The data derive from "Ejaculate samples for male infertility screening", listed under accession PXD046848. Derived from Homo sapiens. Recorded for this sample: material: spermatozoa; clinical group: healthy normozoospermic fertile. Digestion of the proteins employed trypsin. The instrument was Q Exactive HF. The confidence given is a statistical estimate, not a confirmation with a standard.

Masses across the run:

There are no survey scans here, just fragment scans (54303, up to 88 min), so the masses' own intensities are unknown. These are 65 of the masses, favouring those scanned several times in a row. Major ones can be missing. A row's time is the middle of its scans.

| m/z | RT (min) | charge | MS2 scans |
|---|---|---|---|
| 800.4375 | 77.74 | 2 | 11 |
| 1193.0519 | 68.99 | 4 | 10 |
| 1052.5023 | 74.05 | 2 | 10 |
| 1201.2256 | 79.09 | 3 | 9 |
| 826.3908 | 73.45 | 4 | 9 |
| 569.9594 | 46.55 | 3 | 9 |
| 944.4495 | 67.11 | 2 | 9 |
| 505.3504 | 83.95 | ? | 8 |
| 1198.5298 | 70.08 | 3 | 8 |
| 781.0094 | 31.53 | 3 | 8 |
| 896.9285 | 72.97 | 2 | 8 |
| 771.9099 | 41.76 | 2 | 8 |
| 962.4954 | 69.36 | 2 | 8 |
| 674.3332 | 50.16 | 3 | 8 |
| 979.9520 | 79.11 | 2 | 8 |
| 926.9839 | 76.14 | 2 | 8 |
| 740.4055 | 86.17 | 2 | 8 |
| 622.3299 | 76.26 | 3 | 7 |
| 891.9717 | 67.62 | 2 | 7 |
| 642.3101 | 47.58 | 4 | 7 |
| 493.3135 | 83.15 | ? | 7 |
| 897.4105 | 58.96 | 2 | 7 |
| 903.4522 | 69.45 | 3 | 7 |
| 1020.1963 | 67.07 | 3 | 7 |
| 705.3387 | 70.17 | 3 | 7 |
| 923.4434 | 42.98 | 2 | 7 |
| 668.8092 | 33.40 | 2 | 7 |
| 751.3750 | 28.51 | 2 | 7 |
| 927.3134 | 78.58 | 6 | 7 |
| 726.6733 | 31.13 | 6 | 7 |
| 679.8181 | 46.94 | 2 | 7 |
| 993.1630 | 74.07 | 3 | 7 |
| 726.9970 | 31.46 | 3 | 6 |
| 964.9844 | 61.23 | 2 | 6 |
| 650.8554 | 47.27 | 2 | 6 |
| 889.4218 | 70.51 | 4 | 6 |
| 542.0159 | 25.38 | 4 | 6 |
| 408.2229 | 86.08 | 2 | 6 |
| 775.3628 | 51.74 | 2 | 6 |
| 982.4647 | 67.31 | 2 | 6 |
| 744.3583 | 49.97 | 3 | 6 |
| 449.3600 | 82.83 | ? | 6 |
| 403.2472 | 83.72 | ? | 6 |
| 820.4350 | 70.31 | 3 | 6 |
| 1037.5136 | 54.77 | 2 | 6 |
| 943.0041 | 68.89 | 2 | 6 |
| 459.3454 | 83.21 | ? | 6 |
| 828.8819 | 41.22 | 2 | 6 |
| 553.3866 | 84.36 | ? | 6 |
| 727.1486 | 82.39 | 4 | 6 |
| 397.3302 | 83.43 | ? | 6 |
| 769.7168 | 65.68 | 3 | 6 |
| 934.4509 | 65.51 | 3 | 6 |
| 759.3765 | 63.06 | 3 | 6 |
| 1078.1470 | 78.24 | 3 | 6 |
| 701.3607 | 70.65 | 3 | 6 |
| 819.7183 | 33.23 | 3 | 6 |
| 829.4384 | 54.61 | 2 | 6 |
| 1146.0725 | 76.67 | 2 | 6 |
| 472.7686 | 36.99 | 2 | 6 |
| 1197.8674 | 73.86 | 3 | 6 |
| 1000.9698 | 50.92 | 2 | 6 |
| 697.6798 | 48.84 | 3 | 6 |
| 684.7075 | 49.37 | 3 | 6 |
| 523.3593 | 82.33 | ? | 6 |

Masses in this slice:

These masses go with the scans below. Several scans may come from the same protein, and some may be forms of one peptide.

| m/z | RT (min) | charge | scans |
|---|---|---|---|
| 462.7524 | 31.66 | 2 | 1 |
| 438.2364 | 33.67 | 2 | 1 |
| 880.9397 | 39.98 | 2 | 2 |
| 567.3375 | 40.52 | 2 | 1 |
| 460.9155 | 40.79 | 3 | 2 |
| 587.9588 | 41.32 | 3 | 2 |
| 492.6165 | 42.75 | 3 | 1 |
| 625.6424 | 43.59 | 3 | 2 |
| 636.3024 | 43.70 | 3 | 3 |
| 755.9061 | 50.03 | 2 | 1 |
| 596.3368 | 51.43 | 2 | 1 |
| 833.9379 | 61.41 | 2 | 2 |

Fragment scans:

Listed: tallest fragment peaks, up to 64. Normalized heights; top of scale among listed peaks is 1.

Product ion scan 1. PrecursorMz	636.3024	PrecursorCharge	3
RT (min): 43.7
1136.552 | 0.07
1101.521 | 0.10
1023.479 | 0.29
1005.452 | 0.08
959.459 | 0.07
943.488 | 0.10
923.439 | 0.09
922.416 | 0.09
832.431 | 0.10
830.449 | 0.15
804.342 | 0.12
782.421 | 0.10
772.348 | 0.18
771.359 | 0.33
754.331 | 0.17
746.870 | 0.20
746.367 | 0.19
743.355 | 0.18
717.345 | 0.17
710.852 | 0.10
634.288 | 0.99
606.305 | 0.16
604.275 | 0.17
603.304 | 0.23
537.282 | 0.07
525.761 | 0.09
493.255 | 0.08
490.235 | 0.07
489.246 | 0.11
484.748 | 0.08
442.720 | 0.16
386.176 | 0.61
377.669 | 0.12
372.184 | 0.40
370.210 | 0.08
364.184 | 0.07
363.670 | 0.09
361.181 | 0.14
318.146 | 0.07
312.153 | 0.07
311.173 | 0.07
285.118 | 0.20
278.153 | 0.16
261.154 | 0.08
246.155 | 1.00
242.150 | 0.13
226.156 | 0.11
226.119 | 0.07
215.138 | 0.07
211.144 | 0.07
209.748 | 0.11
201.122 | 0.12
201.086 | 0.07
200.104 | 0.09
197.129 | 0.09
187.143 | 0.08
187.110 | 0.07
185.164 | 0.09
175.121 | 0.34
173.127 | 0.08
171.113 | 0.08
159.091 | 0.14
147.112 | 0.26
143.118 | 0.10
Rank 1: RDTFNHLTTW(+31.99)LEDAR [good, 90%]
From: Ras-related protein Rab-2A (RAB2A, P61019)
Fragment ions: y2 at 246.155, b5 at 634.288, b6++ at 386.176, y1 at 175.121, b6 at 771.359, y8 at 1023.479, y5 at 603.304, a6 at 743.355, b6-NH3 at 754.331, b7++ at 442.720, imm(W) at 159.091, y3 at 361.181, y6-NH3 at 804.342, b6-NH3++ at 377.669, y7 at 922.416, int LT-H2O at 197.129, int LT-CO at 187.143, b8++ at 493.255, y8-H2O at 1005.452, int LT at 215.138, y9 at 1136.552, y4 at 490.235

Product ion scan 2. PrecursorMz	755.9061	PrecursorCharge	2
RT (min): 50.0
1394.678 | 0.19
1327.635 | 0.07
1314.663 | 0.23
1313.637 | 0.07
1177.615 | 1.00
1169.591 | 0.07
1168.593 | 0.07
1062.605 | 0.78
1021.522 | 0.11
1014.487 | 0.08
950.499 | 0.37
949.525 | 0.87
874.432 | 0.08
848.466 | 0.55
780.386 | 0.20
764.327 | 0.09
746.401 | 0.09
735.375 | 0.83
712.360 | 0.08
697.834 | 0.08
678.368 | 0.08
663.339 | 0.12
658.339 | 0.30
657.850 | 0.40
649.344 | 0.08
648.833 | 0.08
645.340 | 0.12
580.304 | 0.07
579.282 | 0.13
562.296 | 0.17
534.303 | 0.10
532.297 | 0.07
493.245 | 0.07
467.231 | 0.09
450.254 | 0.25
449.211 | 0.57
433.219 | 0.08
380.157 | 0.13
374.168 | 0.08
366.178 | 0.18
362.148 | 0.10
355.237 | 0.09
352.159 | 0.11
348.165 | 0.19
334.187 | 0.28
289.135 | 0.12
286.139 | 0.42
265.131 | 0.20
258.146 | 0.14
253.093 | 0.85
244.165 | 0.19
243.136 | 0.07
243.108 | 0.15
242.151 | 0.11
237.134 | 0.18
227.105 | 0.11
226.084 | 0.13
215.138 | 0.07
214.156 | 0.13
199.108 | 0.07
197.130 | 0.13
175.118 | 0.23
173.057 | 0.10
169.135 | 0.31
Rank 1: PVHDLTIGVEFGAR [firm, 99%]
From: Ras-related protein Rab-2A (RAB2A, P61019) (or a close relative)
Fragment ions: y11 at 1177.615, y9 at 949.525, int HD at 253.093, y7 at 735.375, y10 at 1062.605, b4 at 449.211, y8 at 848.466, int GVE at 286.139, y12++ at 657.850, a2 at 169.135, b3 at 334.187, y4 at 450.254, y12 at 1314.663, y1 at 175.118, int VH at 237.134, int HDL at 366.178, b5 at 562.296, y5 at 579.282, b2 at 197.130, b6-H2O at 645.340, b6 at 663.339, int VHD at 352.159, a5 at 534.303, y4-NH3 at 433.219, y12-H2O++ at 648.833, y6 at 678.368, int LT at 215.138, y11-H2O++ at 580.304

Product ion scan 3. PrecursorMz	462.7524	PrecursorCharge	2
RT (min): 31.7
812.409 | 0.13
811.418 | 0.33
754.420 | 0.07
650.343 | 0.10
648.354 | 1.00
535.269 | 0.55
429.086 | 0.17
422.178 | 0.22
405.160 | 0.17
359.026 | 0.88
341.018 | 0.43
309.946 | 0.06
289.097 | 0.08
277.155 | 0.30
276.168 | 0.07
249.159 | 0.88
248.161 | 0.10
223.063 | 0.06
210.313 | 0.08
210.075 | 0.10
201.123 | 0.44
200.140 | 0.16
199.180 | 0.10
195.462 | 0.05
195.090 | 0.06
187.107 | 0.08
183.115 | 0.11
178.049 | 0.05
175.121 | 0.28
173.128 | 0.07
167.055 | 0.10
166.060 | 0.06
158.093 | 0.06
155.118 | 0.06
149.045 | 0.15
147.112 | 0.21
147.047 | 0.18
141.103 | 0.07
Rank 1: LYLLC(+57.02)SR [firm, 99%]
From: Probable inactive ribonuclease-like protein 13 (RNASE13, Q5GAN3)
Fragment ions: y5 at 648.354, a2 at 249.159, y4 at 535.269, y6 at 811.418, b2 at 277.155, y1 at 175.121, y3 at 422.178, y3-NH3 at 405.160, y1-NH3 at 158.093

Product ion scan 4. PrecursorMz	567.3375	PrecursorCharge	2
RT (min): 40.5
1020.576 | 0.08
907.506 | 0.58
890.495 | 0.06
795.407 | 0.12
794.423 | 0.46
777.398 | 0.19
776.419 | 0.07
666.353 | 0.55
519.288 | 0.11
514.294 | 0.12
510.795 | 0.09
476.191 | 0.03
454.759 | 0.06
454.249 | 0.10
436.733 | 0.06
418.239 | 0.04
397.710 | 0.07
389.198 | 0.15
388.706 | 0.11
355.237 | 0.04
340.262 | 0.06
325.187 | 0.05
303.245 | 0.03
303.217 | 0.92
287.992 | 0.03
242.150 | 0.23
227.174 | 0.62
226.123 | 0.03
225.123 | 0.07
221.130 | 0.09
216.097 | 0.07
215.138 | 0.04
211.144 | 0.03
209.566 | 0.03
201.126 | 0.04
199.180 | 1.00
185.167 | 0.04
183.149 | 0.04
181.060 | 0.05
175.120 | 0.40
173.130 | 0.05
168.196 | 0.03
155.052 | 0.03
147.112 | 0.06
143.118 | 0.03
Rank 1: LLLQFTDKR [firm, 99%]
From: Ras-related protein Rab-2A (RAB2A, P61019) (or a close relative)
Fragment ions: a2 at 199.180, y2 at 303.217, b2 at 227.174, y7 at 907.506, y5 at 666.353, y6 at 794.423, y1 at 175.120, int LQ at 242.150, y6-NH3 at 777.398, y6-NH3++ at 389.198, y4 at 519.288, y6-H2O++ at 388.706, y7++ at 454.249, y8++ at 510.795, y8 at 1020.576, y6++ at 397.710, y6-H2O at 776.419, b3 at 340.262, y3 at 418.239

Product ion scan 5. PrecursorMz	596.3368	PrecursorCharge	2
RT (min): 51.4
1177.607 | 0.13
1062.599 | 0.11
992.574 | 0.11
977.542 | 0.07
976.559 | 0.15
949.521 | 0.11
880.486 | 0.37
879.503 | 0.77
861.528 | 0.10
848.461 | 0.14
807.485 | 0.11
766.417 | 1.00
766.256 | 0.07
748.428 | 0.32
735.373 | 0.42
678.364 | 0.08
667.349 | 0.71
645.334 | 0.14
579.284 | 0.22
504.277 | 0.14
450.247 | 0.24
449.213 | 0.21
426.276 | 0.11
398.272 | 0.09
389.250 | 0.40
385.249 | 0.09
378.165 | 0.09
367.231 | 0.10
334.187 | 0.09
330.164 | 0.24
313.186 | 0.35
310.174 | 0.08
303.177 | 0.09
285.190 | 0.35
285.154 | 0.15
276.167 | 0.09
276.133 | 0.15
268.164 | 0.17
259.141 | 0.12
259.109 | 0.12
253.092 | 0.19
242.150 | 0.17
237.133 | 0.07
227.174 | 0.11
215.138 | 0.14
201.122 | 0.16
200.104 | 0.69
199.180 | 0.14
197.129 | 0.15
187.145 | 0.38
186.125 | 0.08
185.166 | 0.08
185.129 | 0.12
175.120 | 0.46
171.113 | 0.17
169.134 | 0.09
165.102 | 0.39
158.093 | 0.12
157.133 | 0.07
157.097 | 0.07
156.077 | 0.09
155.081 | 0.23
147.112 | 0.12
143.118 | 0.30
Rank 1: AGALLVYDITR [firm, 99%]
From: Ras-related protein Rab-2A (RAB2A, P61019) (or a close relative)
Fragment ions: y6 at 766.417, y7 at 879.503, y5 at 667.349, b3 at 200.104, y1 at 175.120, y3 at 389.250, b4 at 313.186, int GAL at 242.150, y4 at 504.277, y2-NH3 at 259.141, y1-NH3 at 158.093, b5 at 426.276, y8 at 992.574, int VYD at 378.165, y2 at 276.167

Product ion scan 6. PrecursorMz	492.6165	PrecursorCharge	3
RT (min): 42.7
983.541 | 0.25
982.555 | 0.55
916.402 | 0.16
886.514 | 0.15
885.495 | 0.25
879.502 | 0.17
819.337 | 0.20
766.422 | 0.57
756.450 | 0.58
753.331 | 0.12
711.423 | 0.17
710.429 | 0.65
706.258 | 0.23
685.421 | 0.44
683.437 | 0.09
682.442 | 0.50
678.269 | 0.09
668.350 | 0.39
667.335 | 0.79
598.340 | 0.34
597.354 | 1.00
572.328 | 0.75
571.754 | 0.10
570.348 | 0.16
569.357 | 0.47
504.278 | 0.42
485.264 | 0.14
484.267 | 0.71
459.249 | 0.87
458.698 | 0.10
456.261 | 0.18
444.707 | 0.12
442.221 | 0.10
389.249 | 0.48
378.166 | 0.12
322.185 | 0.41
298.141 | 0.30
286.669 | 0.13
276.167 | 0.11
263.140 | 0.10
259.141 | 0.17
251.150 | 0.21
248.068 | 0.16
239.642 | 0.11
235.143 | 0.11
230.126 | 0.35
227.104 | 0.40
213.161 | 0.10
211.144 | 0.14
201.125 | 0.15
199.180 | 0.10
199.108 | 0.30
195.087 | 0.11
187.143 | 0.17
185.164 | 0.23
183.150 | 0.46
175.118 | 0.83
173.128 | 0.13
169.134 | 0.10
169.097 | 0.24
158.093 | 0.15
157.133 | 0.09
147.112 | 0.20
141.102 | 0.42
Relative to scan 5, this peptide measures about 284.17 Da heavier. Recurring here: that scan's y1, y2, y3, y4, y5, y6 and y7. Moved by the same mass: scan 5's b3 to 484.267 (b6 here), b4 to 597.354 (b7 here), b5 to 710.429 (b8 here).
Rank 1: RGAAGALLVYDITR [firm, 99%]
From: Ras-related protein Rab-2A (RAB2A, P61019) (or a close relative)
Fragment ions: b7 at 597.354, y1 at 175.118, y5 at 667.335, b6 at 484.267, b8 at 710.429, y6 at 766.422, a8 at 682.442, y3 at 389.249, y4 at 504.278, y2-NH3 at 259.141, y7 at 879.502, y1-NH3 at 158.093, int VYD at 378.166, y2 at 276.167

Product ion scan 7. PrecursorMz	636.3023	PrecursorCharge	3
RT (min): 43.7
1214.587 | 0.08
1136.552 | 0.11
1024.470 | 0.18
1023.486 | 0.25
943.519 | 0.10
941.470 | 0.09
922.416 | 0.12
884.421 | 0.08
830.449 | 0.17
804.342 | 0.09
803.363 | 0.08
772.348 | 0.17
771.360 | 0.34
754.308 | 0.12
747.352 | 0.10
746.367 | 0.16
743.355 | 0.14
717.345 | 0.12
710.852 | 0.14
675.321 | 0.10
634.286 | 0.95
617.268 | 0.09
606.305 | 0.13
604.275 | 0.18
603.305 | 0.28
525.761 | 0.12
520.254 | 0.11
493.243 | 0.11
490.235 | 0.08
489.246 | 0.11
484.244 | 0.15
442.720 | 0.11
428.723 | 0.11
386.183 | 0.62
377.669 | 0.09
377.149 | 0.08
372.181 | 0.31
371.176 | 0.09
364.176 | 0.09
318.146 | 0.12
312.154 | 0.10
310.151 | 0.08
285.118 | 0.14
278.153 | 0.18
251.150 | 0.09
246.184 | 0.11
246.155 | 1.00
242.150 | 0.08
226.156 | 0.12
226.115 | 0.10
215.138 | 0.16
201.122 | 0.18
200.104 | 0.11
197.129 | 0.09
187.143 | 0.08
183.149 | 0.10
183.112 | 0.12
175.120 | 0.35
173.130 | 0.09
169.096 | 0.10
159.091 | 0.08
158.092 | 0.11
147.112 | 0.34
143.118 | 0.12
Same precursor as scan 1 and at about the same time. The peaks in common include scan 1's b8++, y1, y2, y4, y5, y7, y8 and y9.
Rank 1: RDTFNHLTTW(+31.99)LEDAR [good, 90%]
From: Ras-related protein Rab-2A (RAB2A, P61019)
Fragment ions: y2 at 246.155, b5 at 634.286, b6++ at 386.183, y1 at 175.120, b6 at 771.360, y5 at 603.305, y8 at 1023.486, int LT at 215.138, b8-H2O++ at 484.244, a6 at 743.355, y7 at 922.416, b7++ at 442.720, y1-NH3 at 158.092, b4 at 520.254, b8++ at 493.243, y9 at 1136.552, b5-NH3 at 617.268, y6-NH3 at 804.342, b6-NH3++ at 377.669, int LT-H2O at 197.129, int HL at 251.150, y6-H2O at 803.363, b7 at 884.421, imm(W) at 159.091, int LT-CO at 187.143, y4 at 490.235

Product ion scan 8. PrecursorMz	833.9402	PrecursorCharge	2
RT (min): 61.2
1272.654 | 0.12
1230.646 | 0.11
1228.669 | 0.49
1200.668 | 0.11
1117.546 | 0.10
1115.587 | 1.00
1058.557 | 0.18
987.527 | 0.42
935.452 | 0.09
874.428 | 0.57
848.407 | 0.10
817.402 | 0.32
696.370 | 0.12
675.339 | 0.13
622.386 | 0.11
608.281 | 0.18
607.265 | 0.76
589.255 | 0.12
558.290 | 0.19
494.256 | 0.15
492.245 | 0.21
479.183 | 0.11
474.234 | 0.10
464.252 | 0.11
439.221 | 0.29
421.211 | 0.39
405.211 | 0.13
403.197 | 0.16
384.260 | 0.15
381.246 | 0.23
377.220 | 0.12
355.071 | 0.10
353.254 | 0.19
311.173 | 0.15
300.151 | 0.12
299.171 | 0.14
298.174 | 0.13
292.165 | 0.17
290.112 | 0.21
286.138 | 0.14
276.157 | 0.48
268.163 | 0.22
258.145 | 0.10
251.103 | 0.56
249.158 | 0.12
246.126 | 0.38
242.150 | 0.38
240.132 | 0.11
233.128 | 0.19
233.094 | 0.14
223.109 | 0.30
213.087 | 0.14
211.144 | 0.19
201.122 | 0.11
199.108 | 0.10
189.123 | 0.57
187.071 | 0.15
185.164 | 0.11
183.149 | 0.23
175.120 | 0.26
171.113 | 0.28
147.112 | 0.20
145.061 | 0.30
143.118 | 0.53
Rank 1: KYEADPIGIAGLYSGI [firm, 99%]
From: Probable inactive ribonuclease-like protein 13 (RNASE13, Q5GAN3)
Fragment ions: b11 at 1115.587, b5 at 607.265, y2 at 189.123, b8 at 874.428, int YS at 251.103, b12 at 1228.669, y3 at 276.157, b9 at 987.527, b3 at 421.211, int GIA at 242.150, b7 at 817.402, int YS-CO at 223.109, int SG at 145.061, y4 at 439.221, y2-H2O at 171.113, int PI-CO at 183.149, b4 at 492.245, b11++ at 558.290, int PI at 211.144, b10 at 1058.557, b2 at 292.165, b3-H2O at 403.197, int AD at 187.071, b9++ at 494.256, int YS-H2O at 233.094, int GIAG at 299.171, int DP at 213.087, int AGLY at 405.211, b13++ at 696.370, b5-H2O at 589.255, a4 at 464.252, a12 at 1200.668, y3-H2O at 258.145, b4-H2O at 474.234

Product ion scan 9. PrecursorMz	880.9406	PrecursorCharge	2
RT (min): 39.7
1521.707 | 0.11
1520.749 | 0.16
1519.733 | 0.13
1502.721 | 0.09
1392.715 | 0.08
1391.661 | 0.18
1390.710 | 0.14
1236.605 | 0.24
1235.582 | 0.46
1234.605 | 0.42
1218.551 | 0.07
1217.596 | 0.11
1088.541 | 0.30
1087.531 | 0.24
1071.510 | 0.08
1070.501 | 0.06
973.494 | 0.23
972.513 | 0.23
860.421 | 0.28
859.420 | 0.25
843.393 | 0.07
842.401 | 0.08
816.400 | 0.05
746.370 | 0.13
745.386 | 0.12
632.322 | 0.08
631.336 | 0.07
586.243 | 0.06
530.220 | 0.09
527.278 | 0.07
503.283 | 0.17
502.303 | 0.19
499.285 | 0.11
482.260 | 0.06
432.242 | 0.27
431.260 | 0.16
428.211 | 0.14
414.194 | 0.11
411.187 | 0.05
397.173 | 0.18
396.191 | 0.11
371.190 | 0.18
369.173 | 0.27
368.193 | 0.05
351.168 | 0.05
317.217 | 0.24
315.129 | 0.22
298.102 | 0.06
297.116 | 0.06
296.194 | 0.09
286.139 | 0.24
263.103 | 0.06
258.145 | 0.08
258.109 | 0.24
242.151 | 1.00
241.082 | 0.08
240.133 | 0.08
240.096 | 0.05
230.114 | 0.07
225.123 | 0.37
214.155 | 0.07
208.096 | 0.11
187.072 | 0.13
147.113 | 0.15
Rank 1: IQEGVFDINNEANGIK [firm, 99%]
From: Ras-related protein Rab-2A (RAB2A, P61019)
Fragment ions: b2 at 242.151, y11 at 1234.605, b2-NH3 at 225.123, y10 13C at 1088.541, y8 at 859.420, int EGV at 286.139, int QE at 258.109, y10 at 1087.531, y3 at 317.217, y9 at 972.513, int QEG at 315.129, y5 at 502.303, b3 at 371.190, y4 at 431.260, y14 13C at 1520.749, y1 at 147.113, y13 at 1390.710, b4 at 428.211, y14 at 1519.733, int EG at 187.072, y7 at 745.386, int QEGV at 414.194, y11-NH3 at 1217.596, a5 at 499.285, y14-NH3 at 1502.721, y8-NH3 at 842.401, y10-NH3 13C at 1071.510, y6 at 631.336, b5 at 527.278, a2 at 214.155, int QE-CO at 230.114, y10-NH3 at 1070.501, int FD at 263.103, int QE-H2O at 240.096, b4-NH3 at 411.187

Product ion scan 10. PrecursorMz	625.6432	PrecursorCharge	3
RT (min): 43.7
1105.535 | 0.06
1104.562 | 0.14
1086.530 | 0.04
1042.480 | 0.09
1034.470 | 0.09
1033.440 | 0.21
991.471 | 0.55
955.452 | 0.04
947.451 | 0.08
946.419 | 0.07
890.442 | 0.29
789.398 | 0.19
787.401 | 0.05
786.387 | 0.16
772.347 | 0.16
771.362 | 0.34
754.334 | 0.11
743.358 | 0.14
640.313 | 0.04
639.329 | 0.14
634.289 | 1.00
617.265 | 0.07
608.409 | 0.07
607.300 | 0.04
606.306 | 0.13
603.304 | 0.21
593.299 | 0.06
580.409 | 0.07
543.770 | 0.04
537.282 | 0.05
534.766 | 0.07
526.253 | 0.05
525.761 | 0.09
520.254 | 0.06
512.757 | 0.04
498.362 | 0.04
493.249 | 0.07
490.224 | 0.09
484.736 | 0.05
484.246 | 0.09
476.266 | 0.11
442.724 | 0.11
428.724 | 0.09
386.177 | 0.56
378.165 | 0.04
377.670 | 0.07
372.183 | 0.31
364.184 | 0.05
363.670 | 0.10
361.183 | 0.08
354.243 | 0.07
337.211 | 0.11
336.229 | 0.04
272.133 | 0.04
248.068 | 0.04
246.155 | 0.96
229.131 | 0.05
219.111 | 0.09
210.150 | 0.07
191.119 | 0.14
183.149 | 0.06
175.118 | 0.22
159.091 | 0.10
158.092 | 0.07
Against scan 7, the neutral mass is about 31.98 Da lighter. Recurring here: that scan's b6, b6++, b7++, b8++, y1, y2, y4 and y5. Shifted by that mass: that scan's y7 to 890.442, y9 to 1104.562.
Rank 1: RDTFNHLTTWLEDAR [firm, 99%]
From: Ras-related protein Rab-2A (RAB2A, P61019)
Fragment ions: b5 at 634.289, y2 at 246.155, b6++ at 386.177, y8 at 991.471, b6 at 771.362, y7 at 890.442, y1 at 175.118, y5 at 603.304, y6 at 789.398, y6-NH3 at 772.347, y12-NH3++ at 743.358, y9 at 1104.562, b7++ at 442.724, b6-NH3 at 754.334, imm(W) at 159.091, b8-H2O++ at 484.246, y4 at 490.224, y3 at 361.183, b6-NH3++ at 377.670, b9-H2O++ at 534.766, y1-NH3 at 158.092, b5-NH3 at 617.265, b8++ at 493.249, b4 at 520.254, y2-NH3 at 229.131, b8-NH3++ at 484.736, b2 at 272.133, b9++ at 543.770, b9 at 1086.530

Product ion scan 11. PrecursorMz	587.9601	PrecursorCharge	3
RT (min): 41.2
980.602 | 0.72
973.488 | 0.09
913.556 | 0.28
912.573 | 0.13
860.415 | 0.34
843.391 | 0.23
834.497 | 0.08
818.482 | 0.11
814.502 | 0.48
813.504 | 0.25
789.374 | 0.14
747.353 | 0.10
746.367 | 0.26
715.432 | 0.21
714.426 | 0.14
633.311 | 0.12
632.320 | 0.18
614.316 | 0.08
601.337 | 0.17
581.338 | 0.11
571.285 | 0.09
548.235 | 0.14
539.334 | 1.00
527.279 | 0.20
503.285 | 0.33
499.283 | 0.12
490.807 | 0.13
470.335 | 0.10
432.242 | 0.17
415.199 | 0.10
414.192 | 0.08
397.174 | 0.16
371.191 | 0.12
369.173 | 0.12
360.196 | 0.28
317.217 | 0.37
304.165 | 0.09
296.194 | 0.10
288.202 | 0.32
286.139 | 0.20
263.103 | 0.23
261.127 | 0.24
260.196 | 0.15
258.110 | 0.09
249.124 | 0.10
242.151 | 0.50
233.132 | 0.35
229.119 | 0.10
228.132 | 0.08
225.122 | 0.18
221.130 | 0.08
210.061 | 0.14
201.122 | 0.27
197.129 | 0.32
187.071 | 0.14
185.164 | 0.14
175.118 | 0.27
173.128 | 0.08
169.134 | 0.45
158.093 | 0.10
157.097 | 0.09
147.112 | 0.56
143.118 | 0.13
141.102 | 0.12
Compared with scan 9, the neutral mass is about 0.99 Da heavier. The peaks in common include scan 9's b2, b3, b5, y1 and y3. Moved by the same mass: scan 9's y4 to 432.242, y5 to 503.285, y6 to 632.320, y7 to 746.367, y8 to 860.415.
Rank 1: IQEGVFDINNEAN(+0.98)GIK [firm, 99%]
From: Ras-related protein Rab-2A (RAB2A, P61019)
Fragment ions: y1 at 147.112, b2 at 242.151, y3 at 317.217, y8 at 860.415, y5 at 503.285, y7 at 746.367, y8-NH3 at 843.391, int EGV at 286.139, b5 at 527.279, y6 at 632.320, b2-NH3 at 225.122, y4 at 432.242, y2 at 260.196, b7 at 789.374, a5 at 499.283, b3 at 371.191, int GVF at 304.165, y9 at 973.488, y6-H2O at 614.316

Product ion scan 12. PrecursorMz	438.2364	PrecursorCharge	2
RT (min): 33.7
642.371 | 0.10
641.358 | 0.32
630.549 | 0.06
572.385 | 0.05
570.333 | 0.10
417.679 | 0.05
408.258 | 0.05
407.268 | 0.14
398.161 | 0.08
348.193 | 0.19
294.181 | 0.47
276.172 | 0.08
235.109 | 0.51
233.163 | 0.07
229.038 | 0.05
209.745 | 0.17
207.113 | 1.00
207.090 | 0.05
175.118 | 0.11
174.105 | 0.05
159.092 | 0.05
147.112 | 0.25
Rank 1: AYAYLFK [firm, 99%]
From: Ras-related protein Rab-2A (RAB2A, P61019)
Fragment ions: a2 at 207.113, b2 at 235.109, y2 at 294.181, y5 at 641.358, y1 at 147.112, int AYL at 348.193, y3 at 407.268, y4 at 570.333, y2-H2O at 276.172

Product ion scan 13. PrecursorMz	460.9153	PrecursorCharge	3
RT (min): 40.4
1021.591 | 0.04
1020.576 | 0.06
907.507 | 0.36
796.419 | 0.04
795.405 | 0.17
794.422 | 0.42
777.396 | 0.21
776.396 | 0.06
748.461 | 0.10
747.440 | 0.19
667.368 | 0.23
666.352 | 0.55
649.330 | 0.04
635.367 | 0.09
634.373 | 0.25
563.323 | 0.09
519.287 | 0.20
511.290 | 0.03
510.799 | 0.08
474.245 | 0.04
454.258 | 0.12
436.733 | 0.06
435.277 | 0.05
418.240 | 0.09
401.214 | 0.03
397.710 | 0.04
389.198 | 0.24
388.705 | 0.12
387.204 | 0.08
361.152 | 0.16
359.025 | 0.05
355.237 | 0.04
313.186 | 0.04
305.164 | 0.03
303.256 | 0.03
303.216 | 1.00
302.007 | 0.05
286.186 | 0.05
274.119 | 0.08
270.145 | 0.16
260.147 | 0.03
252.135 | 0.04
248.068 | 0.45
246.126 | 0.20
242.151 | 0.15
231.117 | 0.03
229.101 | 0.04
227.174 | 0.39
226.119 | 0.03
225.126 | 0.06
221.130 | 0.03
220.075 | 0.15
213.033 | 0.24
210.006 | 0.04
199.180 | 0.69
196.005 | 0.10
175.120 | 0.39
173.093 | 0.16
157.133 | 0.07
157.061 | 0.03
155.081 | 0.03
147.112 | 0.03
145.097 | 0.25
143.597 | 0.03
Against scan 4, this peptide measures about 247.06 Da heavier. Shared peaks include that scan's y4, y5, y6, y6++, y7, y7++, y8 and y8++. Shifted by that mass: scan 4's b2 to 474.245 (b4 here).
Rank 1: SC(+57.02)LLLQFTDKR [firm, 99%]
From: Ras-related protein Rab-2A (RAB2A, P61019) (or a close relative)
Fragment ions: y2 at 303.216, int LL-CO at 199.180, y5 at 666.352, b2 at 248.068, y6 at 794.422, int LL at 227.174, y1 at 175.120, y7 at 907.507, y6-NH3++ at 389.198, y6-NH3 at 777.396, y4 at 519.287, int C(+57.02)L-CO at 246.126, b3 at 361.152, int LQ at 242.151, a2 at 220.075, y6-H2O++ at 388.705, y7++ at 454.258, y3 at 418.240, int C(+57.02)L at 274.119, y8++ at 510.799, int C(+57.02)LL at 387.204, y6-H2O at 776.396, y8 at 1020.576, y2-NH3 at 286.186, y5-NH3 at 649.330, y6++ at 397.710, b4 at 474.245, y2-NH3++ at 143.597, y4++ at 260.147, y3-NH3 at 401.214

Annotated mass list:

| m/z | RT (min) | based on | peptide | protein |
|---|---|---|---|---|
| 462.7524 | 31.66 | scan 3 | LYLLC(+57.02)SR | RNASE13 |
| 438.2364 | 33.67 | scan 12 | AYAYLFK | RAB2A |
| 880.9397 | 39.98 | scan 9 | IQEGVFDINNEANGIK | RAB2A |
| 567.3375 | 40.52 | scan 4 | LLLQFTDKR | RAB2A (or a close relative) |
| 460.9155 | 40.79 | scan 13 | SC(+57.02)LLLQFTDKR | RAB2A (or a close relative) |
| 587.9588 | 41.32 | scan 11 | IQEGVFDINNEAN(+0.98)GIK | RAB2A |
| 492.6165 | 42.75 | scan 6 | RGAAGALLVYDITR | RAB2A (or a close relative) |
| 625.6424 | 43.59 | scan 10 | RDTFNHLTTWLEDAR | RAB2A |
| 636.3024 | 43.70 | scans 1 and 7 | RDTFNHLTTW(+31.99)LEDAR | RAB2A |
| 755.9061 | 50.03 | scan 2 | PVHDLTIGVEFGAR | RAB2A (or a close relative) |
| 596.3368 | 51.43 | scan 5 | AGALLVYDITR | RAB2A (or a close relative) |
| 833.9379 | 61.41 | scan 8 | KYEADPIGIAGLYSGI | RNASE13 |

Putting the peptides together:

- Scans 1, 2, 4, 5, 6, 7, 9, 10, 11, 12 and 13: 8 peptides of Ras-related protein Rab-2A (RAB2A, P61019). These scans cover residues 2-8, 20-30, 33-46, 77-105 and 171-186 of its 212 residues. 5 of the peptides could also come from a close relative.
- Scans 3 and 8: 2 peptides of Probable inactive ribonuclease-like protein 13 (RNASE13, Q5GAN3). These scans cover residues 134-156 of its 156 residues.